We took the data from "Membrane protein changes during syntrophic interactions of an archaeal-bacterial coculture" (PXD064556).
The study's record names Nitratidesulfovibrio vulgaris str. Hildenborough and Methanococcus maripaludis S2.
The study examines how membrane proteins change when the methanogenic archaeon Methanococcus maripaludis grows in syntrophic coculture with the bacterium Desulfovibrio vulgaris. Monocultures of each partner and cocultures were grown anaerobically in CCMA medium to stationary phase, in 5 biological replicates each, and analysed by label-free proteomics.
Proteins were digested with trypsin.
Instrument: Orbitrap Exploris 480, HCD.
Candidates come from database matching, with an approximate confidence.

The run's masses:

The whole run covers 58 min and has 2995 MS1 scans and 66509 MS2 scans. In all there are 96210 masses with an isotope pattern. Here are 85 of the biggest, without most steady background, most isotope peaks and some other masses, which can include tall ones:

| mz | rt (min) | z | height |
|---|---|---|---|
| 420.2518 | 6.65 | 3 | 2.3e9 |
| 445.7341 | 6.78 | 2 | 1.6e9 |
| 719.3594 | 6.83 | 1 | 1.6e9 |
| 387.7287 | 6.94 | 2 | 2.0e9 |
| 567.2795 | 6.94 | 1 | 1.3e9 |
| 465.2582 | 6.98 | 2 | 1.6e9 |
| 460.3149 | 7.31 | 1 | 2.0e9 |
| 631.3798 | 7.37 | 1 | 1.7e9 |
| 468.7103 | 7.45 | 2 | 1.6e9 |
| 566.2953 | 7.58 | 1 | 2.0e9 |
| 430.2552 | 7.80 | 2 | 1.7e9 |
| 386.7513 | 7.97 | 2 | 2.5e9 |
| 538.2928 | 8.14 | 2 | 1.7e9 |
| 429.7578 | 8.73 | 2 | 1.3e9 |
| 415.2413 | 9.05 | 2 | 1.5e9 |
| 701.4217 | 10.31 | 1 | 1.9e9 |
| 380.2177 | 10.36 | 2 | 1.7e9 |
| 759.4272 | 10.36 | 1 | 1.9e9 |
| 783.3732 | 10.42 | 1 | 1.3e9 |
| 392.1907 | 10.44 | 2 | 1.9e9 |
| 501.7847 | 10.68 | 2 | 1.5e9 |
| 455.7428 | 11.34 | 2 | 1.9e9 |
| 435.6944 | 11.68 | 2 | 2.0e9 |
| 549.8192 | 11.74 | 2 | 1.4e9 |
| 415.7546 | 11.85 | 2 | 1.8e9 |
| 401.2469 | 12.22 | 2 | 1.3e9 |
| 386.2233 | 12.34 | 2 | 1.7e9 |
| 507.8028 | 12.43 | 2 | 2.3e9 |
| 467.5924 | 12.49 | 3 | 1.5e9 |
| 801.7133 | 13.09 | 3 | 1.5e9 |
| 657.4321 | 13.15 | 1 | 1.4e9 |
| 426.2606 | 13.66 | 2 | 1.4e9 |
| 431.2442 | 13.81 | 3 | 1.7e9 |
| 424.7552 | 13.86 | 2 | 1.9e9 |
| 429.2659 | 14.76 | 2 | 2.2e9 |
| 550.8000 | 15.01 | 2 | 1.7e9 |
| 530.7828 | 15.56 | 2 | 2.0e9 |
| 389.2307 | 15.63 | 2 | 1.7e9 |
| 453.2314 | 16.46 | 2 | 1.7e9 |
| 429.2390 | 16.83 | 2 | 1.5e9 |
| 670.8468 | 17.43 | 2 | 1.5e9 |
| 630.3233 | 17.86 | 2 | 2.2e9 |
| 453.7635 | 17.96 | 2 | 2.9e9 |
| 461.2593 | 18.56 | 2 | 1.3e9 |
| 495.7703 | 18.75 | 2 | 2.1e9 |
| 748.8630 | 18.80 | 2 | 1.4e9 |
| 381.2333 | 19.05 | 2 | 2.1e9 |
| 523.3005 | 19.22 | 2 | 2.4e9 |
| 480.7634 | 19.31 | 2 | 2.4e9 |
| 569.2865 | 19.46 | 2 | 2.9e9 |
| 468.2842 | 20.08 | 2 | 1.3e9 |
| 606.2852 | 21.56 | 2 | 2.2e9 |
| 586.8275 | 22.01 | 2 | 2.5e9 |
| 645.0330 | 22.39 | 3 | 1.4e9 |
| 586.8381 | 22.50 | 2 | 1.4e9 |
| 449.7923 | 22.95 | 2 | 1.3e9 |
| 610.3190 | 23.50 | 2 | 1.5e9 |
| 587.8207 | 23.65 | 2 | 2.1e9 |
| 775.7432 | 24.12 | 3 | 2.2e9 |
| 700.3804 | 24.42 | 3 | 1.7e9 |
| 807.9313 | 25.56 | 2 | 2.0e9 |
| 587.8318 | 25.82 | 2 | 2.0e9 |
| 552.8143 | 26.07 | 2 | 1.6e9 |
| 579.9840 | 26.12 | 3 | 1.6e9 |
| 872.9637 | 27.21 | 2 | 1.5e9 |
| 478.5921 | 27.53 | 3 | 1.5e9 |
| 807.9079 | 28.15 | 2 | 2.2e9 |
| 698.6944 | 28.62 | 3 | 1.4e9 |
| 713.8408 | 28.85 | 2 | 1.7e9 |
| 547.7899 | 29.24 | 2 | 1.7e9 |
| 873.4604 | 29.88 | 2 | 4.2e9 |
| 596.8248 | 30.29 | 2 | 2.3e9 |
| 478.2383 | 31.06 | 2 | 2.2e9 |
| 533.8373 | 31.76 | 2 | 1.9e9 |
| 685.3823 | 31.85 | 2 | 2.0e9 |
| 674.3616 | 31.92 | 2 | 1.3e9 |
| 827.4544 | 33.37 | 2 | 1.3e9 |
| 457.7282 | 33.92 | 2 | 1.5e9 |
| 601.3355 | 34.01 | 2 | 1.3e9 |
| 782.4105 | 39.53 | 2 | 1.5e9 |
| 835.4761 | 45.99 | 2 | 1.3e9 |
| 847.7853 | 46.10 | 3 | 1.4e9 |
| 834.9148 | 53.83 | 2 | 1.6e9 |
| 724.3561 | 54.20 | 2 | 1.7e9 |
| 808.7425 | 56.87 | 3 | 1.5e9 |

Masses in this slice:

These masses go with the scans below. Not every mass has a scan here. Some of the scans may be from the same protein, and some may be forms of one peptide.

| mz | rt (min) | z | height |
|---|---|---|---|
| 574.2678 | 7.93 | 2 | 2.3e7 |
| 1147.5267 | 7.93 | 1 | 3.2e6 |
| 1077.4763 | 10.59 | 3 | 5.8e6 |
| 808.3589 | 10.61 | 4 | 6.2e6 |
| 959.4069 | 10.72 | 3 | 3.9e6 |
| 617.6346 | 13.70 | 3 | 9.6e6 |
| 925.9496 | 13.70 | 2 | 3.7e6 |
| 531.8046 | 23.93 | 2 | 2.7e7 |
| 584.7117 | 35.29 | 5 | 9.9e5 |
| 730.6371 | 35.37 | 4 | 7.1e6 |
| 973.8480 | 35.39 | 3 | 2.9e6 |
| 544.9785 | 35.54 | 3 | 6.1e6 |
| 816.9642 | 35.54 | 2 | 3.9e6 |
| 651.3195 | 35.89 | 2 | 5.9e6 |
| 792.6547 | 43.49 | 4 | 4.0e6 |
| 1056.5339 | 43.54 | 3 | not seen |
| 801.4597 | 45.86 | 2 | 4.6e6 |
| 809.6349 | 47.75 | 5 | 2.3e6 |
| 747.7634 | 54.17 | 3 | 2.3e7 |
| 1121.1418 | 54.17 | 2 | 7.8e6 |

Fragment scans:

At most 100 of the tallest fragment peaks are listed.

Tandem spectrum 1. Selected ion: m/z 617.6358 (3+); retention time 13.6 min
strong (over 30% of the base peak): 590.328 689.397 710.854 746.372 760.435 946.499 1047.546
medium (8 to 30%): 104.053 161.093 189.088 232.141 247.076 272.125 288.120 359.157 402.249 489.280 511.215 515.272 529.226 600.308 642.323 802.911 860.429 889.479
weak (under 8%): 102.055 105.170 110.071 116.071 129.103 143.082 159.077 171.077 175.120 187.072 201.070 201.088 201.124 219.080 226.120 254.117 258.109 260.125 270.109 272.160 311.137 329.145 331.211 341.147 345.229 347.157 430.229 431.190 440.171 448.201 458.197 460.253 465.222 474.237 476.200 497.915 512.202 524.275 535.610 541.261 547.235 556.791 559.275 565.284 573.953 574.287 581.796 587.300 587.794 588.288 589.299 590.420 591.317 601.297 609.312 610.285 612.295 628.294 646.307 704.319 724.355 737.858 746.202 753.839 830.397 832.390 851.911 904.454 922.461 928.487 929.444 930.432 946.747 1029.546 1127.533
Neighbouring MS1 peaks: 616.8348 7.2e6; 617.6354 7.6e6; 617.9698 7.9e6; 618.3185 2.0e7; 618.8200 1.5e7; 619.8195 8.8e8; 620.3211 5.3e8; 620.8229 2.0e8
Peak labels: [(175.12, "y1"), (345.23, "y3"), (460.25, "y4"), (589.30, "y5"), (704.32, "y6"), (832.39, "y7"), (929.44, "y8"), (465.22, "y8^2+"), (1127.53, "y10"), (642.32, "y11^2+"), (710.85, "y12^2+"), (746.37, "y13^2+"), (497.92, "y13^3+"), (802.91, "y14^2+"), (535.61, "y14^3+"), (860.43, "y15^2+"), (573.95, "y15^3+"), (247.08, "b2"), (431.19, "b4"), (724.36, "b6"), (922.46, "b8"), (574.29, "b10^2+"), (753.84, "b13^2+"), (737.86, "y13-17^2+"), (851.91, "y15-17^2+"), (904.45, "b8-18"), (565.28, "b10-18^2+"), (219.08, "a2"), (341.15, "int(PQD)"), (102.06, "immonium E"), (104.05, "immonium M"), (110.07, "immonium H")]
Likeliest peptide: MDIAHRPTPQDEDVAR
Reliability: 99%
From: ATP-dependent RNA helicase, DEAD/DEAH box family (DVU_3088, Q726L8, Nitratidesulfovibrio vulgaris)
Another precursor seems to contribute: STTGEAVTSAVGR (2+), giving b2 189.09, y2 232.14, y3 331.21, b4 347.16, y4 402.25, b5 476.20, y5 489.28, b6 547.24, y6 590.33, b7 646.31, y7 689.40, y8 760.44, y9 889.48, y10 946.50, y11 1047.55

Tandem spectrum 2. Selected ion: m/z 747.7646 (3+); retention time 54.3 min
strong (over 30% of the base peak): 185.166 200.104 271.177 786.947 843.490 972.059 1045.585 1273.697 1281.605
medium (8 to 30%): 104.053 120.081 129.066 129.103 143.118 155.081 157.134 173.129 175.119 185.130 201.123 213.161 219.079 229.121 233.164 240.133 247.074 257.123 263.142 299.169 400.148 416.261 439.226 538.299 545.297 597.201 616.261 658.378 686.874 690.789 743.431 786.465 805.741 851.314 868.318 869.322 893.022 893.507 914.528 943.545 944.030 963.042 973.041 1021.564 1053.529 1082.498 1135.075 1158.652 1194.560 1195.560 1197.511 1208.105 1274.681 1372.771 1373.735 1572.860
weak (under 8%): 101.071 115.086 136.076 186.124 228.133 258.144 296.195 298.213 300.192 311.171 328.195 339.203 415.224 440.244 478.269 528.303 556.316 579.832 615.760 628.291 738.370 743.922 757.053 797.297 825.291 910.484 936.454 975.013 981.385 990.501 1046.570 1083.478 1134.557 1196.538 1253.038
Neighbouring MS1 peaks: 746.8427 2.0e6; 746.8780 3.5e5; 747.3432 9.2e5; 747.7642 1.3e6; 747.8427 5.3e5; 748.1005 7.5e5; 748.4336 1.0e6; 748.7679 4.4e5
Peak labels: [(175.12, "y1"), (416.26, "y3"), (545.30, "y4"), (658.38, "y5"), (914.53, "y7"), (1045.59, "y8"), (1158.65, "y9"), (579.83, "y9^2+"), (1273.70, "y10"), (1372.77, "y11"), (686.87, "y11^2+"), (743.43, "y12^2+"), (1572.86, "y13"), (786.95, "y13^2+"), (843.49, "y14^2+"), (893.02, "y15^2+"), (943.55, "y16^2+"), (972.06, "y17^2+"), (129.07, "b2"), (200.10, "b3"), (299.17, "b4"), (556.32, "b7"), (963.04, "y17-18^2+"), (439.23, "b6-18"), (538.30, "b7-18"), (101.07, "a2"), (271.18, "a4"), (173.13, "int(TV-28)"), (185.17, "int(VI-28)"), (201.12, "int(TV)"), (213.16, "int(VI)"), (228.13, "int(GAV)"), (240.13, "int(VGT-18)"), (258.14, "int(VGT)"), (300.19, "int(VIS)"), (104.05, "immonium M")]
Likeliest peptide: AGAVGTVISLVDIMQKLELQR
Reliability: 99%
From: ATP-dependent RNA helicase, DEAD/DEAH box family (DVU_3088, Q726L8, Nitratidesulfovibrio vulgaris)

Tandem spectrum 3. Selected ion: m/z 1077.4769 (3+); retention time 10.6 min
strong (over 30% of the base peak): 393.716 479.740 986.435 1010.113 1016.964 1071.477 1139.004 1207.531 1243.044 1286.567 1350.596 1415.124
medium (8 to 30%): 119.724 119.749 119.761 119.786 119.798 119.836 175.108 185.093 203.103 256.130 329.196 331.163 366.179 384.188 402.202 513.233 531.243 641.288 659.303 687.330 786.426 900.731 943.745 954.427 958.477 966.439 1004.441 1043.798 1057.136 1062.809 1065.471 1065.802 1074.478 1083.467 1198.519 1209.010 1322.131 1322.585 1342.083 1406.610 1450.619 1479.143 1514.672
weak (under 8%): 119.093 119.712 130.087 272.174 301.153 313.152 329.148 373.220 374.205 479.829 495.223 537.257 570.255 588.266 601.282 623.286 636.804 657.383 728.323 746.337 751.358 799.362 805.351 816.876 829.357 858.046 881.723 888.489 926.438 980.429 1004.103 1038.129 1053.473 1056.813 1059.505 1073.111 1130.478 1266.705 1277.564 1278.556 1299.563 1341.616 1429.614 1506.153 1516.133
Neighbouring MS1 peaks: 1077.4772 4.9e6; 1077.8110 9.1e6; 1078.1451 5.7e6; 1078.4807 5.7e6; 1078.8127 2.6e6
Peak labels: [(272.17, "y2"), (373.22, "y3"), (657.38, "y5"), (329.20, "y5^2+"), (786.43, "y6"), (393.72, "y6^2+"), (958.48, "y8"), (479.74, "y8^2+"), (537.26, "y9^2+"), (601.28, "y10^2+"), (636.80, "y11^2+"), (687.33, "y12^2+"), (751.36, "y13^2+"), (816.88, "y14^2+"), (966.44, "y18^2+"), (1016.96, "y19^2+"), (1074.48, "y20^2+"), (1139.00, "y21^2+"), (1207.53, "y22^2+"), (1243.04, "y23^2+"), (1286.57, "y24^2+"), (1350.60, "y26^2+"), (1415.12, "y27^2+"), (1450.62, "y28^2+"), (1479.14, "y29^2+"), (986.44, "y29^3+"), (1514.67, "y30^2+"), (1010.11, "y30^3+"), (1043.80, "y31^3+"), (203.10, "b2"), (331.16, "b4"), (402.20, "b5"), (531.24, "b6"), (588.27, "b7"), (659.30, "b8"), (746.34, "b9"), (954.43, "b11"), (1083.47, "b12"), (1198.52, "b13"), (1299.56, "b14"), (1429.61, "b29^2+"), (1130.48, "y21-17^2+"), (1277.56, "y24-18^2+"), (1342.08, "y26-17^2+"), (1406.61, "y27-17^2+"), (1506.15, "y30-17^2+"), (185.09, "b2-18"), (256.13, "b3-18"), (313.15, "b4-18"), (384.19, "b5-18"), (513.23, "b6-18"), (570.26, "b7-18"), (641.29, "b8-18"), (728.32, "b9-18"), (799.36, "b10-18"), (1065.47, "b12-18"), (175.11, "a2"), (374.21, "a5"), (926.44, "a11"), (1071.48, "precursor-18^3+"), (301.15, "int(QTA)"), (329.15, "int(AGAE)")]
Likeliest peptide: TTAGAEGASAHEDTGAGNMQTAQDGDEQRTPR
Reliability: 99%
From: ATP-dependent RNA helicase, DEAD/DEAH box family (DVU_3088, Q726L8, Nitratidesulfovibrio vulgaris)

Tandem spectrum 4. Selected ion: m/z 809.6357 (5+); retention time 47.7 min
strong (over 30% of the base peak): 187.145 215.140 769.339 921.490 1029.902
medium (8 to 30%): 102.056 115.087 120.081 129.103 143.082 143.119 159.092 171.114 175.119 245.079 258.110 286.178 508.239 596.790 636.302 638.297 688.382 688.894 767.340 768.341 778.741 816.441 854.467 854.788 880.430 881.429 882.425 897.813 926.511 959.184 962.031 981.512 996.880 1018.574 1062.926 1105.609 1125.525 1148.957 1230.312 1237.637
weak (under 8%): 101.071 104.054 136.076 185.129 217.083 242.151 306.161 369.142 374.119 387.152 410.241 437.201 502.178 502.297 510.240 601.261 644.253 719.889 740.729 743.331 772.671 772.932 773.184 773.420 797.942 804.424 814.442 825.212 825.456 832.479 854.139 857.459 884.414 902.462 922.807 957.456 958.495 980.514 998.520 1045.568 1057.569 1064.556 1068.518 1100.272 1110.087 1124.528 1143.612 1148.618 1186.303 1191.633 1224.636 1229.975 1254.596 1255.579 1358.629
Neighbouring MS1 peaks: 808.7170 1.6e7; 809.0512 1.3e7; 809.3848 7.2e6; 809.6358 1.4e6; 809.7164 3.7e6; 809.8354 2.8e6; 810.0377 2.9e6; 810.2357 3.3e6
Peak labels: [(175.12, "y1"), (502.30, "y8^2+"), (981.51, "y16^2+"), (1045.57, "y17^2+"), (1110.09, "y18^2+"), (778.74, "y19^3+"), (816.44, "y20^3+"), (854.14, "y21^3+"), (897.81, "y22^3+"), (921.49, "y23^3+"), (959.18, "y24^3+"), (996.88, "y25^3+"), (1029.90, "y26^3+"), (1062.93, "y27^3+"), (1105.61, "y28^3+"), (1148.62, "y29^3+"), (1191.63, "y30^3+"), (1229.98, "y31^3+"), (215.14, "b2"), (286.18, "b3"), (957.46, "b9"), (719.89, "y12-17^2+"), (187.15, "a2"), (115.09, "int(AA-28)"), (143.08, "int(AA)"), (185.13, "int(LA)"), (217.08, "int(DE-28)"), (245.08, "int(DE)"), (258.11, "int(EQ)"), (369.14, "int(EEQ-18)"), (374.12, "int(DEE)"), (387.15, "int(EEQ)"), (502.18, "int(DEEQ)"), (101.07, "immonium Q"), (102.06, "immonium E"), (104.05, "immonium M"), (136.08, "immonium Y"), (854.47, "y21^3+ isotope"), (1148.96, "y29^3+ isotope"), (1230.31, "y31^3+ isotope")]
Likeliest peptide: TLAADEEQVVLLAMLLDEKYQQSLHAMPPRPRPQR
Reliability: 99%
From: ATP-dependent RNA helicase, DEAD/DEAH box family (DVU_3088, Q726L8, Nitratidesulfovibrio vulgaris)
Another precursor seems to contribute: GIASVGSAAVDNEEGWLMQAMMR (3+), giving b2 171.11, b3 242.15, y2 306.16, y3 437.20, y4 508.24, y5 636.30, y6 767.34, y7 880.43

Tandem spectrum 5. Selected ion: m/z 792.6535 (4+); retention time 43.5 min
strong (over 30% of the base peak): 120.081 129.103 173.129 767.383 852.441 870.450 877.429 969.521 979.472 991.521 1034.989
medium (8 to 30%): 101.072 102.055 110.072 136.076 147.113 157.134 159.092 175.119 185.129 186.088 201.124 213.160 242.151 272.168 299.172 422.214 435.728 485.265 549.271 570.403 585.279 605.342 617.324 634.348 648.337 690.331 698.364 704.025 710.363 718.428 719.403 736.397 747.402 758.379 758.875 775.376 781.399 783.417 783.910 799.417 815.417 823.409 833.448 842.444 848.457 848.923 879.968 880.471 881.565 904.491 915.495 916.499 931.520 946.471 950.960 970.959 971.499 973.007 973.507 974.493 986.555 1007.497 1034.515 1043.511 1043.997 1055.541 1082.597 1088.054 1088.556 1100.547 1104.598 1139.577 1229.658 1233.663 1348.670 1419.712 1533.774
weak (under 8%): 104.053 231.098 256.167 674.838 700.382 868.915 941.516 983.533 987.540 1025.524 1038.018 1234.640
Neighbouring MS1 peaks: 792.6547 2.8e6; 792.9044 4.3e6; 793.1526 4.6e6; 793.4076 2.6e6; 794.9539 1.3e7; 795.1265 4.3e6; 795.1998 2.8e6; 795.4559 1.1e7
Peak labels: [(175.12, "y1"), (605.34, "y5"), (718.43, "y6"), (833.45, "y7"), (904.49, "y8"), (991.52, "y9"), (1104.60, "y10"), (1233.66, "y11"), (617.32, "y11^2+"), (1348.67, "y12"), (674.84, "y12^2+"), (1419.71, "y13"), (710.36, "y13^2+"), (1533.77, "y14"), (767.38, "y14^2+"), (848.92, "y15^2+"), (877.43, "y16^2+"), (950.96, "y17^2+"), (979.47, "y18^2+"), (1043.51, "y19^2+"), (186.09, "b2"), (422.21, "b4"), (585.28, "b5"), (698.36, "b6"), (799.42, "b7"), (870.45, "b8"), (435.73, "b8^2+"), (969.52, "b9"), (485.27, "b9^2+"), (1082.60, "b10"), (634.35, "b12^2+"), (736.40, "b14^2+"), (973.51, "y9-18"), (974.49, "y9-17"), (758.38, "y14-18^2+"), (758.88, "y14-17^2+"), (868.92, "y16-17^2+"), (970.96, "y18-17^2+"), (1034.52, "y19-18^2+"), (1034.99, "y19-17^2+"), (781.40, "b7-18"), (852.44, "b8-18"), (173.13, "int(LS-28)"), (201.12, "int(LS)"), (213.16, "int(VL)"), (242.15, "int(LQ)"), (299.17, "int(LQG)"), (101.07, "immonium Q"), (102.06, "immonium E"), (110.07, "immonium H"), (120.08, "immonium F"), (136.08, "immonium Y")]
Likeliest peptide: ANVHYITAVLQGFGYNADELSADLSQSKR
Reliability: 99%
From: ATP-dependent RNA helicase, DEAD/DEAH box family (DVU_3088, Q726L8, Nitratidesulfovibrio vulgaris)

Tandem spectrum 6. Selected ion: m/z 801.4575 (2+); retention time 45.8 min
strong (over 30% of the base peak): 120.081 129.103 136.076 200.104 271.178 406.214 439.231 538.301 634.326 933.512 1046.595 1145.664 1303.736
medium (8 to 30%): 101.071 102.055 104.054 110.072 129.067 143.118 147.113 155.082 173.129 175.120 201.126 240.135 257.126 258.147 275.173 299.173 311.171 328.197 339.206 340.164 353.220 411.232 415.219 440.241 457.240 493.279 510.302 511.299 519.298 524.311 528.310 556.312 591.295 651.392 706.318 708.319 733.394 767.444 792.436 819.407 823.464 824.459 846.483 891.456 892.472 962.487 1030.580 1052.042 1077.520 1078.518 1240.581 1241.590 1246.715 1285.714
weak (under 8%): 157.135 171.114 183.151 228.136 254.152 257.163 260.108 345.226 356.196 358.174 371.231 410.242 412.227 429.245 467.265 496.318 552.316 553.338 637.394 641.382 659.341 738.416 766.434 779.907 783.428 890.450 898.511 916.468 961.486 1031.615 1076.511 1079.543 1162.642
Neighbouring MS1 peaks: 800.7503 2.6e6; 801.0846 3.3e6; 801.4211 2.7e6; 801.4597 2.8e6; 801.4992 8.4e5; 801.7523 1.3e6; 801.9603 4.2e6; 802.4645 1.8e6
Relative to scan 2, this peptide measures about 639.37 Da lighter. Shared peaks include that scan's b2, b3, b4 and b7. Shifted by that mass, divided by the ion's charge: scan 2's y8 to 406.21 (y3 here), y10 to 634.33 (y5 here), y11 to 733.39 (y6 here), y13^2+ to 467.27 (y8^2+ here).
Peak labels: [(147.11, "y1"), (275.17, "y2"), (406.21, "y3"), (519.30, "y4"), (634.33, "y5"), (733.39, "y6"), (846.48, "y7"), (933.51, "y8"), (467.27, "y8^2+"), (1046.60, "y9"), (1145.66, "y10"), (1246.72, "y11"), (1303.74, "y12"), (129.07, "b2"), (200.10, "b3"), (299.17, "b4"), (356.20, "b5"), (457.24, "b6"), (556.31, "b7"), (129.10, "y1-18"), (257.16, "y2-18"), (258.15, "y2-17"), (1285.71, "y12-18"), (439.23, "b6-18"), (538.30, "b7-18"), (651.39, "b8-18"), (738.42, "b9-18"), (101.07, "a2"), (271.18, "a4"), (328.20, "a5"), (429.25, "a6"), (143.12, "int(AV-28)"), (171.11, "int(AV)"), (173.13, "int(TV-28)"), (201.13, "int(TV)"), (228.14, "int(GAV)"), (260.11, "int(MQ)"), (371.23, "int(GTVI)"), (415.22, "int(SLVD)"), (104.05, "immonium M")]
Likeliest peptide: AGAVGTVISLVDIMQK
Reliability: 99%
From: ATP-dependent RNA helicase, DEAD/DEAH box family (DVU_3088, Q726L8, Nitratidesulfovibrio vulgaris)
Another precursor seems to contribute: APELLLEGPLQYDAAIDMDVAR (3+), giving y1 175.12, y3 345.23, b5 524.31, y5 591.30, b6 637.39, y6 706.32, b7 766.43, y7 819.41, b8 823.46, y8 890.45, y9 961.49, y10 1076.51

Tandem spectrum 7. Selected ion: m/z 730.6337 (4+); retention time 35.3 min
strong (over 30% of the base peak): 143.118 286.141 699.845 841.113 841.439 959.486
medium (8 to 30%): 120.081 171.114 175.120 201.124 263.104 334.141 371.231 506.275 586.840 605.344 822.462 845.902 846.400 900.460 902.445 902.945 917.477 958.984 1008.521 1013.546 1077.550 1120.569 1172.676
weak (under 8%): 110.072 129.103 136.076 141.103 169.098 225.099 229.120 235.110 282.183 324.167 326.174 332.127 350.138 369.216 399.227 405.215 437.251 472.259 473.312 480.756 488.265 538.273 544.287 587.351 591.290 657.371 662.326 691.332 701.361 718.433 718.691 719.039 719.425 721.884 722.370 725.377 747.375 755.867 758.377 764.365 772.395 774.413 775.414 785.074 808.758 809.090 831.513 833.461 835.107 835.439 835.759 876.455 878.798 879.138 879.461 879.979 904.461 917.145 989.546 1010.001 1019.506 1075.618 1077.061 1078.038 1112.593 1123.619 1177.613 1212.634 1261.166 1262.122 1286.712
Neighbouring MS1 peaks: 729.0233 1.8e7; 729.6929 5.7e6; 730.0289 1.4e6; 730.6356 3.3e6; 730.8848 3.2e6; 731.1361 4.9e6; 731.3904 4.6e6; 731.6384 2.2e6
Peak labels: [(175.12, "y1"), (480.76, "y7^2+"), (538.27, "y8^2+"), (699.85, "y11^2+"), (764.37, "y12^2+"), (845.90, "y13^2+"), (902.45, "y14^2+"), (958.98, "y15^2+"), (1008.52, "y16^2+"), (1077.06, "y17^2+"), (1120.57, "y18^2+"), (747.38, "y18^3+"), (785.07, "y19^3+"), (1212.63, "y20^2+"), (808.76, "y20^3+"), (1261.17, "y21^2+"), (841.11, "y21^3+"), (878.80, "y22^3+"), (917.15, "y23^3+"), (171.11, "b2"), (286.14, "b3"), (399.23, "b4"), (691.33, "y11-17^2+"), (755.87, "y12-17^2+"), (143.12, "a2"), (371.23, "a4"), (282.18, "int(IPA)"), (324.17, "int(SHV)"), (326.17, "int(DIP)"), (369.22, "int(PALS)"), (437.25, "int(LSHV)"), (506.28, "int(PALSH)"), (605.34, "int(PALSHV)"), (110.07, "immonium H"), (136.08, "immonium Y"), (809.09, "y20^3+ isotope"), (846.40, "y13^2+ isotope"), (879.14, "y22^3+ isotope"), (902.95, "y14^2+ isotope"), (959.49, "y15^2+ isotope")]
Likeliest peptide: GIDIPALSHVILYEPPEDRESYIHR
Reliability: 99%
From: ATP-dependent RNA helicase, DEAD/DEAH box family (DVU_3088, Q726L8, Nitratidesulfovibrio vulgaris)
Another precursor seems to contribute: FDAVDPLFNPPASTFVPTKK (3+), giving b2 263.10, b3 334.14, y4 473.31, b7 758.38, y10 1075.62, y11 1172.68, y12 1286.71

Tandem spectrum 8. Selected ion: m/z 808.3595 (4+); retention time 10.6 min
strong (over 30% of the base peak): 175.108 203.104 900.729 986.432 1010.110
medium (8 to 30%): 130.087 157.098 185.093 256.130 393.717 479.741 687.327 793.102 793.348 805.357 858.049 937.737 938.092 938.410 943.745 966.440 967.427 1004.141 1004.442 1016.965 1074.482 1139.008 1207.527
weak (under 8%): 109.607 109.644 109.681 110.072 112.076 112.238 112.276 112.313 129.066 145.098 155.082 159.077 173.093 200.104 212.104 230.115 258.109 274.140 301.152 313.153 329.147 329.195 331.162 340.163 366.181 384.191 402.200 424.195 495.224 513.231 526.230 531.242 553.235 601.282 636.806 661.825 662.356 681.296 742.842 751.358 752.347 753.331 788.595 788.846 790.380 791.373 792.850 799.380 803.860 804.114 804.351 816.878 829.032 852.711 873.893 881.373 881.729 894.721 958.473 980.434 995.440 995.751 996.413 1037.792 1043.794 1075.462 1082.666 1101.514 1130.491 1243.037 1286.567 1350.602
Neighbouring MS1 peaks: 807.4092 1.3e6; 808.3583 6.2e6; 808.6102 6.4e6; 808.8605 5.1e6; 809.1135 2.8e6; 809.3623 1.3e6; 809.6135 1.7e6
The same neutral mass as scan 3, at another charge and at about the same time. Recurring here: scan 3's y21^2+, y22^2+, y23^2+, y24^2+, y26^2+, y29^3+, y30^3+ and y31^3+.
Peak labels: [(329.20, "y5^2+"), (393.72, "y6^2+"), (301.15, "y7^3+"), (958.47, "y8"), (479.74, "y8^2+"), (601.28, "y10^2+"), (636.81, "y11^2+"), (687.33, "y12^2+"), (751.36, "y13^2+"), (816.88, "y14^2+"), (873.89, "y15^2+"), (966.44, "y18^2+"), (1016.97, "y19^2+"), (1074.48, "y20^2+"), (1139.01, "y21^2+"), (1207.53, "y22^2+"), (805.36, "y22^3+"), (1243.04, "y23^2+"), (829.03, "y23^3+"), (1286.57, "y24^2+"), (858.05, "y24^3+"), (881.73, "y25^3+"), (1350.60, "y26^2+"), (900.73, "y26^3+"), (943.75, "y27^3+"), (967.43, "y28^3+"), (986.43, "y29^3+"), (1010.11, "y30^3+"), (1043.79, "y31^3+"), (203.10, "b2"), (274.14, "b3"), (331.16, "b4"), (402.20, "b5"), (531.24, "b6"), (742.84, "y13-17^2+"), (1130.49, "y21-17^2+"), (185.09, "b2-18"), (256.13, "b3-18"), (313.15, "b4-18"), (384.19, "b5-18"), (513.23, "b6-18"), (175.11, "a2"), (803.86, "precursor-18^4+"), (129.07, "int(AG)"), (145.10, "int(TA-28)"), (155.08, "int(TA-18)"), (159.08, "int(AS)"), (173.09, "int(TA)"), (200.10, "int(AQ)"), (212.10, "int(QT-18)"), (230.12, "int(QT)"), (258.11, "int(EQ)"), (329.15, "int(AGAE)"), (110.07, "immonium H"), (804.11, "precursor-18^4+ isotope")]
Likeliest peptide: TTAGAEGASAHEDTGAGNMQTAQDGDEQRTPR
Reliability: 99%
From: ATP-dependent RNA helicase, DEAD/DEAH box family (DVU_3088, Q726L8, Nitratidesulfovibrio vulgaris)

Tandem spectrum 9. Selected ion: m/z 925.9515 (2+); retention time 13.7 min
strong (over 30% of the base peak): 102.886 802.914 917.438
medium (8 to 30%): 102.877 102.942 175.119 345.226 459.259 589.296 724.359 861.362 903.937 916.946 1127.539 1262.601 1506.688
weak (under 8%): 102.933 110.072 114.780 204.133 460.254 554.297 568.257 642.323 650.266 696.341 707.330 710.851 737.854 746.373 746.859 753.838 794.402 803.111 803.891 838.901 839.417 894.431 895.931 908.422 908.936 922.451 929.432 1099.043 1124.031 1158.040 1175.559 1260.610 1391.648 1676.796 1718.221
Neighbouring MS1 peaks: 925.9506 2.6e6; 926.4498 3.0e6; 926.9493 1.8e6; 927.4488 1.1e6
Same neutral mass as scan 1, at another charge and at about the same time. The peaks in common include scan 1's y4, y5, y8, y10, y11^2+, y12^2+, y13^2+ and y14^2+.
Peak labels: [(175.12, "y1"), (345.23, "y3"), (460.25, "y4"), (589.30, "y5"), (929.43, "y8"), (1127.54, "y10"), (642.32, "y11^2+"), (710.85, "y12^2+"), (746.37, "y13^2+"), (802.91, "y14^2+"), (568.26, "b5"), (724.36, "b6"), (1262.60, "b11"), (1391.65, "b12"), (753.84, "b13^2+"), (737.85, "y13-17^2+"), (794.40, "y14-17^2+"), (707.33, "b6-17"), (916.95, "precursor-18^2+"), (917.44, "precursor-17^2+"), (110.07, "immonium H")]
Likeliest peptide: MDIAHRPTPQDEDVAR
Reliability: 99%
From: ATP-dependent RNA helicase, DEAD/DEAH box family (DVU_3088, Q726L8, Nitratidesulfovibrio vulgaris)

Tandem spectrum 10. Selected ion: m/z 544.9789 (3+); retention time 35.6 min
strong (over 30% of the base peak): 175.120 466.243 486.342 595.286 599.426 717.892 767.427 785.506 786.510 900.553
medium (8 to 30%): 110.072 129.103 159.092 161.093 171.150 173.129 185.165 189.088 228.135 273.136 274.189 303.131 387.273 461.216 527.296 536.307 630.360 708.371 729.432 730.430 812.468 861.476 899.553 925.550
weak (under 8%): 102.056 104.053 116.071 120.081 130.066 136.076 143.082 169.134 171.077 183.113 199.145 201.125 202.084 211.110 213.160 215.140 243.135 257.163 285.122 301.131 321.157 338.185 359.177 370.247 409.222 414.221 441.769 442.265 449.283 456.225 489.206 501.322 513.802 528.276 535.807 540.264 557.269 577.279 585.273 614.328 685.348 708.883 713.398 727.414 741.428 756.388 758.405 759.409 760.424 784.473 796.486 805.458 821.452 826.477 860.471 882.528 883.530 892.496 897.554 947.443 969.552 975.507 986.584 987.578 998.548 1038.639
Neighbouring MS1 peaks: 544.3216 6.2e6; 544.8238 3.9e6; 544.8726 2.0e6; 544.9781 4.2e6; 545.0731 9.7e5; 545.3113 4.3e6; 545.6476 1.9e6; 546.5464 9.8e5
Peak labels: [(175.12, "y1"), (338.19, "y2"), (409.22, "y3"), (466.24, "y4"), (595.29, "y5"), (708.37, "y6"), (821.45, "y7"), (892.50, "y8"), (717.89, "y13^2+"), (767.43, "y14^2+"), (199.15, "b2"), (527.30, "b5"), (741.43, "b7"), (812.47, "b8"), (925.55, "b9"), (1038.64, "b10"), (321.16, "y2-17"), (577.28, "y5-18"), (708.88, "y13-18^2+"), (171.15, "a2"), (784.47, "a8"), (897.55, "a9"), (102.06, "immonium E"), (136.08, "immonium Y")]
Likeliest peptide: VVGDRLTALLEGAYR
Reliability: 99%
From: ATP-dependent RNA helicase, DEAD/DEAH box family (DVU_3088, Q726L8, Nitratidesulfovibrio vulgaris)
Another precursor seems to contribute: TSNWLVLVR (2+), giving b2 189.09, y2 274.19, b3 303.13, y3 387.27, y4 486.34, y5 599.43, y6 785.51, y7 899.55, y8 986.58

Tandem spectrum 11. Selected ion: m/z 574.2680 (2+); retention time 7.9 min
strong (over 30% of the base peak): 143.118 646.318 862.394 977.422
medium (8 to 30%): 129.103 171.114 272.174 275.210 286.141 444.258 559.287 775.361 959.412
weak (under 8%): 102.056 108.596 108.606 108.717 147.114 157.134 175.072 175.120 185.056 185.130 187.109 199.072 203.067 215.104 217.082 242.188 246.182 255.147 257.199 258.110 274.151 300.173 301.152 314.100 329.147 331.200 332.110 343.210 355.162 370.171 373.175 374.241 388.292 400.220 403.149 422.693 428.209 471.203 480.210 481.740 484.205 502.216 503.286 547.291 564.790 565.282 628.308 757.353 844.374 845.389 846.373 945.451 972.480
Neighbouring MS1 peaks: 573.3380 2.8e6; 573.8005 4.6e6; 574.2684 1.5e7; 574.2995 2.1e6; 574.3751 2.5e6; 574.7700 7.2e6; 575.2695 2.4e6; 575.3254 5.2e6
Peak labels: [(175.12, "y1"), (272.17, "y2"), (343.21, "y3"), (444.26, "y4"), (559.29, "y5"), (646.32, "y6"), (775.36, "y7"), (862.39, "y8"), (977.42, "y9"), (171.11, "b2"), (286.14, "b3"), (373.18, "b4"), (502.22, "b5"), (255.15, "y2-17"), (628.31, "y6-18"), (757.35, "y7-18"), (422.69, "y8-18^2+"), (959.41, "y9-18"), (480.21, "y9-18^2+"), (355.16, "b4-18"), (484.21, "b5-18"), (143.12, "a2"), (175.07, "int(DS-28)"), (185.06, "int(DS-18)"), (187.11, "int(VD-28)"), (199.07, "int(SE-18)"), (203.07, "int(DS)"), (215.10, "int(VD)"), (217.08, "int(SE)"), (314.10, "int(DSE-18)"), (332.11, "int(DSE)"), (102.06, "immonium E")]
Likeliest peptide: AVDSESDTAPR
Reliability: 99%
From: ATP-dependent RNA helicase, DEAD/DEAH box family (DVU_3088, Q726L8, Nitratidesulfovibrio vulgaris)

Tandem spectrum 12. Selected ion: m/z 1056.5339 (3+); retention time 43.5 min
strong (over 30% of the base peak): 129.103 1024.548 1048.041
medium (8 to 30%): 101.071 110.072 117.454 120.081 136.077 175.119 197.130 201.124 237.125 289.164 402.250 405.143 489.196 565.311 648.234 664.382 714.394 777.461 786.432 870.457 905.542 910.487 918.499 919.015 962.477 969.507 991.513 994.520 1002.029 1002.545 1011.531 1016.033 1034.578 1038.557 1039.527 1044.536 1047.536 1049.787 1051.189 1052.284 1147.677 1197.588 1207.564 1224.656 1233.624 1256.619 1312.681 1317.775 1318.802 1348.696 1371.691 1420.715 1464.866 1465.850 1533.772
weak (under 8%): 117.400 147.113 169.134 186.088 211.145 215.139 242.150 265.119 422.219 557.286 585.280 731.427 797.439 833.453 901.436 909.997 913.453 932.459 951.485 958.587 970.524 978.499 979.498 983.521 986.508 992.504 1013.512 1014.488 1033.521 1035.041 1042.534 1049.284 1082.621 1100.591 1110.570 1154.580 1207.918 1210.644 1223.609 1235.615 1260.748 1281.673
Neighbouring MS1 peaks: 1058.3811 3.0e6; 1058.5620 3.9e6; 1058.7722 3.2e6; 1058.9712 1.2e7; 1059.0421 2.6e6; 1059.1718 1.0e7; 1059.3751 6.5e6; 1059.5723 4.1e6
Same neutral mass as scan 5, at another charge and at about the same time. The peaks in common include scan 5's b8, b9, b10, y1, y7, y9, y12 and y14.
Peak labels: [(175.12, "y1"), (833.45, "y7"), (991.51, "y9"), (1233.62, "y11"), (1348.70, "y12"), (1533.77, "y14"), (1235.62, "y23^2+"), (186.09, "b2"), (422.22, "b4"), (585.28, "b5"), (870.46, "b8"), (969.51, "b9"), (1082.62, "b10"), (1210.64, "b11"), (557.29, "a5"), (101.07, "immonium Q"), (110.07, "immonium H"), (120.08, "immonium F"), (136.08, "immonium Y")]
Likeliest peptide: ANVHYITAVLQGFGYNADELSADLSQSKR
Reliability: 99%
From: ATP-dependent RNA helicase, DEAD/DEAH box family (DVU_3088, Q726L8, Nitratidesulfovibrio vulgaris)

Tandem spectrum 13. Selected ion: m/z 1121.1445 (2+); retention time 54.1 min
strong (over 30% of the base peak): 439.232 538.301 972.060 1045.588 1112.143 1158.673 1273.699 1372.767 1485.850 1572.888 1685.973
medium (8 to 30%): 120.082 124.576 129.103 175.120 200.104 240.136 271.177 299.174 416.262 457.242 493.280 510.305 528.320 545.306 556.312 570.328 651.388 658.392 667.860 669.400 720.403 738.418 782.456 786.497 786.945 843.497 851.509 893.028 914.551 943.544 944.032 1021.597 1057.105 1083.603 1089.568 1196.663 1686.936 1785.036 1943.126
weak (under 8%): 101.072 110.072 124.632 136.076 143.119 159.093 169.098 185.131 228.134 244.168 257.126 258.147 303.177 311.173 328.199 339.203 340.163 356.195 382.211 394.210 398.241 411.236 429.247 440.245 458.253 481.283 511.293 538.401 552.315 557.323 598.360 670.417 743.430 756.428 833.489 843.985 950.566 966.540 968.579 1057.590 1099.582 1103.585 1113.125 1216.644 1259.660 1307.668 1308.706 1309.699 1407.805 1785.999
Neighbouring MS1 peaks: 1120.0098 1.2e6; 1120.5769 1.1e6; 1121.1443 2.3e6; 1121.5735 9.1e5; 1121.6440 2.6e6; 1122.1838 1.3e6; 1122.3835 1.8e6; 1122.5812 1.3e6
The same neutral mass as scan 2, at another charge and at about the same time. The peaks in common include scan 2's y11, y12^2+, y13, y13^2+, y14^2+, y15^2+, y16^2+ and y17^2+.
Peak labels: [(175.12, "y1"), (303.18, "y2"), (416.26, "y3"), (545.31, "y4"), (658.39, "y5"), (786.50, "y6"), (914.55, "y7"), (1045.59, "y8"), (1158.67, "y9"), (1273.70, "y10"), (1372.77, "y11"), (1485.85, "y12"), (743.43, "y12^2+"), (1572.89, "y13"), (786.95, "y13^2+"), (1685.97, "y14"), (843.50, "y14^2+"), (1785.04, "y15"), (893.03, "y15^2+"), (943.54, "y16^2+"), (1943.13, "y17"), (972.06, "y17^2+"), (1021.60, "y18^2+"), (1057.11, "y19^2+"), (200.10, "b3"), (299.17, "b4"), (356.20, "b5"), (457.24, "b6"), (556.31, "b7"), (669.40, "b8"), (756.43, "b9"), (968.58, "b11"), (1083.60, "b12"), (439.23, "b6-18"), (538.30, "b7-18"), (651.39, "b8-18"), (738.42, "b9-18"), (851.51, "b10-18"), (950.57, "b11-18"), (101.07, "a2"), (271.18, "a4"), (328.20, "a5"), (429.25, "a6"), (528.32, "a7"), (1112.14, "precursor-18^2+"), (228.13, "int(GAV)"), (240.14, "int(VGT-18)"), (258.15, "int(VGT)")]
Likeliest peptide: AGAVGTVISLVDIMQKLELQR
Reliability: 99%
From: ATP-dependent RNA helicase, DEAD/DEAH box family (DVU_3088, Q726L8, Nitratidesulfovibrio vulgaris)

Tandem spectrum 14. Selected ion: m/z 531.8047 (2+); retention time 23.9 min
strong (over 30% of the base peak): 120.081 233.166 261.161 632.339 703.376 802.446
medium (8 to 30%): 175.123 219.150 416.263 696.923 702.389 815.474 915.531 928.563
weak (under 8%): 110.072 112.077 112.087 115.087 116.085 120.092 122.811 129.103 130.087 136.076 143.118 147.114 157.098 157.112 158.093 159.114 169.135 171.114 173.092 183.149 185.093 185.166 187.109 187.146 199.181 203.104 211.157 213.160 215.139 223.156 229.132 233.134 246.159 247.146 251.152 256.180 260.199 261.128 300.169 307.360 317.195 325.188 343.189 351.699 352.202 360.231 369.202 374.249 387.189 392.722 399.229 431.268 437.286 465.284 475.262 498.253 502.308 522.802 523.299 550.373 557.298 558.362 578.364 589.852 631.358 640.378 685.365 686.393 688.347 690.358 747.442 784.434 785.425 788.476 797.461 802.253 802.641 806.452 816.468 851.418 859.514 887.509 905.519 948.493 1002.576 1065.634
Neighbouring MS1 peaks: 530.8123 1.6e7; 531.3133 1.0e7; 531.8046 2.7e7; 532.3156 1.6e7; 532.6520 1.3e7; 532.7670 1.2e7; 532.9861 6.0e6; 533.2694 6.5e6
Peak labels: [(175.12, "y1"), (246.16, "y2"), (317.20, "y3"), (416.26, "y4"), (632.34, "y6"), (703.38, "y7"), (802.45, "y8"), (915.53, "y9"), (261.16, "b2"), (360.23, "b3"), (431.27, "b4"), (158.09, "y1-17"), (229.13, "y2-17"), (300.17, "y3-17"), (685.37, "y7-18"), (343.19, "y7-18^2+"), (784.43, "y8-18"), (785.43, "y8-17"), (392.72, "y8-18^2+"), (233.17, "a2"), (522.80, "precursor-18^2+"), (143.12, "int(VA-28)"), (171.11, "int(VA)"), (173.09, "int(AT)"), (185.17, "int(LV-28)"), (213.16, "int(LV)"), (387.19, "int(VATD)"), (112.09, "immonium R-17"), (120.08, "immonium F"), (523.30, "precursor-18^2+ isotope")]
Likeliest peptide: FLVATDVAAR
Reliability: 99%
From: ATP-dependent RNA helicase, DEAD/DEAH box family (DVU_3088, Q726L8, Nitratidesulfovibrio vulgaris)
Another precursor seems to contribute: TTLTLHIIAEAQKR (3+), giving b2 203.10, y5 631.36, y6 702.39, y7 815.47, y8 928.56

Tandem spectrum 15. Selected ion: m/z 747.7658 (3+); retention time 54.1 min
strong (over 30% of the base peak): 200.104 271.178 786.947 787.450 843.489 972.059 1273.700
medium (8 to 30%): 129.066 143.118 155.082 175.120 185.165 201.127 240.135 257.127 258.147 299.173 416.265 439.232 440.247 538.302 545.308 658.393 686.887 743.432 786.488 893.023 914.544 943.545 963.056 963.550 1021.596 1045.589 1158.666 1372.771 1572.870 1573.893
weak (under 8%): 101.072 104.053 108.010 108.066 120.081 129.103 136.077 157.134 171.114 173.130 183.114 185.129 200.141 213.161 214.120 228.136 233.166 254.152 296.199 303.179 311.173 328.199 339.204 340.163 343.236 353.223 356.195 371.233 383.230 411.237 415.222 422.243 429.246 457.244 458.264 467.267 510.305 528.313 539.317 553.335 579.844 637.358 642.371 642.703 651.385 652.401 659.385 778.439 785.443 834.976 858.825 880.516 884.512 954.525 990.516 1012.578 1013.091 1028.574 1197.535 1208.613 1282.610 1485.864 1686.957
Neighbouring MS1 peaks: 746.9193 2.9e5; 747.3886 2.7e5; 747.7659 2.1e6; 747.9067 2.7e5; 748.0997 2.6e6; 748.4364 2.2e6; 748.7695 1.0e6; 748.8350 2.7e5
The same neutral mass as scan 13, in a different charge state and at about the same time. Shared peaks include that scan's y12, y12^2+, y13^2+, y14^2+, y15^2+, y16^2+, y17^2+ and y18^2+.
Peak labels: [(175.12, "y1"), (303.18, "y2"), (416.27, "y3"), (545.31, "y4"), (658.39, "y5"), (786.49, "y6"), (914.54, "y7"), (1045.59, "y8"), (1158.67, "y9"), (579.84, "y9^2+"), (1273.70, "y10"), (637.36, "y10^2+"), (1372.77, "y11"), (686.89, "y11^2+"), (1485.86, "y12"), (743.43, "y12^2+"), (786.95, "y13^2+"), (843.49, "y14^2+"), (893.02, "y15^2+"), (943.55, "y16^2+"), (972.06, "y17^2+"), (1021.60, "y18^2+"), (129.07, "b2"), (200.10, "b3"), (299.17, "b4"), (356.20, "b5"), (457.24, "b6"), (778.44, "y13-17^2+"), (834.98, "y14-17^2+"), (884.51, "y15-17^2+"), (963.06, "y17-18^2+"), (963.55, "y17-17^2+"), (439.23, "b6-18"), (538.30, "b7-18"), (651.39, "b8-18"), (101.07, "a2"), (271.18, "a4"), (328.20, "a5"), (429.25, "a6"), (143.12, "int(AV-28)"), (171.11, "int(AV)"), (173.13, "int(TV-28)"), (183.11, "int(TV-18)"), (185.17, "int(VI-28)"), (201.13, "int(TV)"), (213.16, "int(VI)"), (228.14, "int(GAV)"), (240.14, "int(VGT-18)"), (258.15, "int(VGT)"), (353.22, "int(KLE-18)"), (371.23, "int(KLE)"), (415.22, "int(SLVD)"), (104.05, "immonium M"), (787.45, "y13^2+ isotope")]
Likeliest peptide: AGAVGTVISLVDIMQKLELQR
Reliability: 99%
From: ATP-dependent RNA helicase, DEAD/DEAH box family (DVU_3088, Q726L8, Nitratidesulfovibrio vulgaris)

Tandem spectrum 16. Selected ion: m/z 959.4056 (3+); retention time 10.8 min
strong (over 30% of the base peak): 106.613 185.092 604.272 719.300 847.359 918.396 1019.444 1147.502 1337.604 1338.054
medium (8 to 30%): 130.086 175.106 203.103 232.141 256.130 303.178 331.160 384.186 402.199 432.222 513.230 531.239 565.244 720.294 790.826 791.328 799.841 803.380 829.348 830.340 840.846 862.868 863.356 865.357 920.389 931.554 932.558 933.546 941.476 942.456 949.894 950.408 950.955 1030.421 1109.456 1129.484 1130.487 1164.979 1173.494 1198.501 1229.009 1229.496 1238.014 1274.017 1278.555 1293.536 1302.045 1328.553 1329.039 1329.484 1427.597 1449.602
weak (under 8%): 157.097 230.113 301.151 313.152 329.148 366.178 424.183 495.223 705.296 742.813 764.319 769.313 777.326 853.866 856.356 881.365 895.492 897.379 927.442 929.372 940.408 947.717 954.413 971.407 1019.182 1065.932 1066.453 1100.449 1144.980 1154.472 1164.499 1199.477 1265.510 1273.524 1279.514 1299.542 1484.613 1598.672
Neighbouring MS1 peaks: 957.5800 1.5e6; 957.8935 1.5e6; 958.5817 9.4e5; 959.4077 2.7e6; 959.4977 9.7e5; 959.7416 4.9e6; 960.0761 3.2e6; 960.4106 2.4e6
Against scan 3, the neutral mass is about 354.21 Da lighter. The peaks in common include scan 3's b2, b4, b5, b6, b11, b13 and b14. Moved by the same mass, divided by the ion's charge: scan 3's y6 to 432.22 (y3 here), y8 to 604.27 (y5 here), y10^2+ to 424.18 (y7^2+ here), y20^2+ to 897.38 (y17^2+ here), y22^2+ to 1030.42 (y19^2+ here).
Peak labels: [(303.18, "y2"), (432.22, "y3"), (604.27, "y5"), (719.30, "y6"), (847.36, "y7"), (424.18, "y7^2+"), (918.40, "y8"), (1019.44, "y9"), (1147.50, "y10"), (1278.56, "y11"), (1449.60, "y13"), (897.38, "y17^2+"), (1030.42, "y19^2+"), (1065.93, "y20^2+"), (1109.46, "y21^2+"), (1144.98, "y22^2+"), (1173.49, "y23^2+"), (1238.01, "y24^2+"), (1273.52, "y25^2+"), (1302.05, "y26^2+"), (203.10, "b2"), (331.16, "b4"), (402.20, "b5"), (531.24, "b6"), (954.41, "b11"), (1198.50, "b13"), (1299.54, "b14"), (1427.60, "b16"), (1484.61, "b17"), (742.81, "b17^2+"), (1598.67, "b18"), (799.84, "b18^2+"), (865.36, "b19^2+"), (929.37, "b20^2+"), (829.35, "y7-18"), (830.34, "y7-17"), (1129.48, "y10-18"), (1130.49, "y10-17"), (565.24, "y10-18^2+"), (1100.45, "y21-18^2+"), (1164.50, "y23-18^2+"), (1164.98, "y23-17^2+"), (1229.01, "y24-18^2+"), (1229.50, "y24-17^2+"), (1293.54, "y26-17^2+"), (1328.55, "y27-18^2+"), (1329.04, "y27-17^2+"), (185.09, "b2-18"), (256.13, "b3-18"), (313.15, "b4-18"), (384.19, "b5-18"), (513.23, "b6-18"), (705.30, "b16-18^2+"), (790.83, "b18-18^2+"), (791.33, "b18-17^2+"), (856.36, "b19-18^2+"), (920.39, "b20-18^2+"), (971.41, "b21-17^2+"), (175.11, "a2"), (230.11, "int(QT)"), (301.15, "int(QTA)"), (329.15, "int(AGAE)"), (1274.02, "y25^2+ isotope")]
Likeliest peptide: TTAGAEGASAHEDTGAGNMQTAQDGDEQR
Reliability: 99%
From: ATP-dependent RNA helicase, DEAD/DEAH box family (DVU_3088, Q726L8, Nitratidesulfovibrio vulgaris)

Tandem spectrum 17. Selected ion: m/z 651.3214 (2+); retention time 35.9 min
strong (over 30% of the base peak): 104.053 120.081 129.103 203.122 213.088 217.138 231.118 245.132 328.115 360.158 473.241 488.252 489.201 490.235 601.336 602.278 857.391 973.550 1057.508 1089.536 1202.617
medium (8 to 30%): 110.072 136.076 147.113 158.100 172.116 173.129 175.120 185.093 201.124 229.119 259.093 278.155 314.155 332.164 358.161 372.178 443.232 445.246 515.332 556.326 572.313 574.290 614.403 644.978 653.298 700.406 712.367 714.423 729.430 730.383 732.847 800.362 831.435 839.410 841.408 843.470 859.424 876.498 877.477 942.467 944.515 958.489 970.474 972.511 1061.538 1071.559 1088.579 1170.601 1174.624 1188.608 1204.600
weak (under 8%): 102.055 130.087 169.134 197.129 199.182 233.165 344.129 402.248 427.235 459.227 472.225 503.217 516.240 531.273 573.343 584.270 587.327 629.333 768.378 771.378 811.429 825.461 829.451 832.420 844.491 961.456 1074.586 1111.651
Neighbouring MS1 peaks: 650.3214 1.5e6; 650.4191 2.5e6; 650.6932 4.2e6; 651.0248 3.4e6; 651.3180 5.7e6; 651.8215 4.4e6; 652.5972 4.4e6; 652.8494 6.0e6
Peak labels: [(147.11, "y1"), (278.16, "y2"), (490.24, "y4"), (653.30, "y5"), (800.36, "y6"), (857.39, "y7"), (970.47, "y8"), (1057.51, "y9"), (1170.60, "y10"), (245.13, "b2"), (332.16, "b3"), (445.25, "b4"), (129.10, "y1-18"), (130.09, "y1-17"), (472.23, "y4-18"), (314.16, "b3-18"), (427.24, "b4-18"), (217.14, "a2"), (344.13, "int(PDM)"), (104.05, "immonium M"), (120.08, "immonium F"), (136.08, "immonium Y")]
Likeliest peptide: MLSIGFYPDMK
Reliability: 99%
From: ATP-dependent RNA helicase, DEAD/DEAH box family (DVU_3088, Q726L8, Nitratidesulfovibrio vulgaris)

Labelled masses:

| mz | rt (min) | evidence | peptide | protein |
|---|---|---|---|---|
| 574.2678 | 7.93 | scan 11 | AVDSESDTAPR | ATP-dependent RNA helicase, DEAD/DEAH box family (Q726L8) |
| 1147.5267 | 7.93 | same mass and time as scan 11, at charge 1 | AVDSESDTAPR | ATP-dependent RNA helicase, DEAD/DEAH box family (Q726L8) |
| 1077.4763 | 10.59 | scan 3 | TTAGAEGASAHEDTGAGNMQTAQDGDEQRTPR | ATP-dependent RNA helicase, DEAD/DEAH box family (Q726L8) |
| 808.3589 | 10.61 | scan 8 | TTAGAEGASAHEDTGAGNMQTAQDGDEQRTPR | ATP-dependent RNA helicase, DEAD/DEAH box family (Q726L8) |
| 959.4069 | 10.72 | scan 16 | TTAGAEGASAHEDTGAGNMQTAQDGDEQR | ATP-dependent RNA helicase, DEAD/DEAH box family (Q726L8) |
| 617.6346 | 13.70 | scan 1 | MDIAHRPTPQDEDVAR | ATP-dependent RNA helicase, DEAD/DEAH box family (Q726L8) |
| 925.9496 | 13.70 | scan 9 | MDIAHRPTPQDEDVAR | ATP-dependent RNA helicase, DEAD/DEAH box family (Q726L8) |
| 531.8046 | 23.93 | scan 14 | FLVATDVAAR | ATP-dependent RNA helicase, DEAD/DEAH box family (Q726L8) |
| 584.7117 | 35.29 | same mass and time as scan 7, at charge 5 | GIDIPALSHVILYEPPEDRESYIHR | ATP-dependent RNA helicase, DEAD/DEAH box family (Q726L8) |
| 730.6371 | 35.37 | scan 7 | GIDIPALSHVILYEPPEDRESYIHR | ATP-dependent RNA helicase, DEAD/DEAH box family (Q726L8) |
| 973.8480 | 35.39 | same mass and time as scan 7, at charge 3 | GIDIPALSHVILYEPPEDRESYIHR | ATP-dependent RNA helicase, DEAD/DEAH box family (Q726L8) |
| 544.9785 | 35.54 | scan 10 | VVGDRLTALLEGAYR | ATP-dependent RNA helicase, DEAD/DEAH box family (Q726L8) |
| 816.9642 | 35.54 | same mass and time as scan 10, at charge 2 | VVGDRLTALLEGAYR | ATP-dependent RNA helicase, DEAD/DEAH box family (Q726L8) |
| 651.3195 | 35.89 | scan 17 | MLSIGFYPDMK | ATP-dependent RNA helicase, DEAD/DEAH box family (Q726L8) |
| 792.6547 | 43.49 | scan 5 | ANVHYITAVLQGFGYNADELSADLSQSKR | ATP-dependent RNA helicase, DEAD/DEAH box family (Q726L8) |
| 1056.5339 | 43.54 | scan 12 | ANVHYITAVLQGFGYNADELSADLSQSKR | ATP-dependent RNA helicase, DEAD/DEAH box family (Q726L8) |
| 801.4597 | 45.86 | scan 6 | AGAVGTVISLVDIMQK | ATP-dependent RNA helicase, DEAD/DEAH box family (Q726L8) |
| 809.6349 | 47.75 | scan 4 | TLAADEEQVVLLAMLLDEKYQQSLHAMPPRPRPQR | ATP-dependent RNA helicase, DEAD/DEAH box family (Q726L8) |
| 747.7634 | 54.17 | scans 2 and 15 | AGAVGTVISLVDIMQKLELQR | ATP-dependent RNA helicase, DEAD/DEAH box family (Q726L8) |
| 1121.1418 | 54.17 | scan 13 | AGAVGTVISLVDIMQKLELQR | ATP-dependent RNA helicase, DEAD/DEAH box family (Q726L8) |

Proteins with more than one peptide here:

- Scans 1, 2, 3, 4, 5, 6, 7, 8, 9, 10, 11, 12, 13, 14, 15, 16 and 17: 12 peptides of ATP-dependent RNA helicase, DEAD/DEAH box family (DVU_3088, Q726L8, Nitratidesulfovibrio vulgaris). These scans cover residues 191-201, 287-315, 329-363, 370-390, 397-427, 446-480, 486-496 and 525-556 of its 577 residues.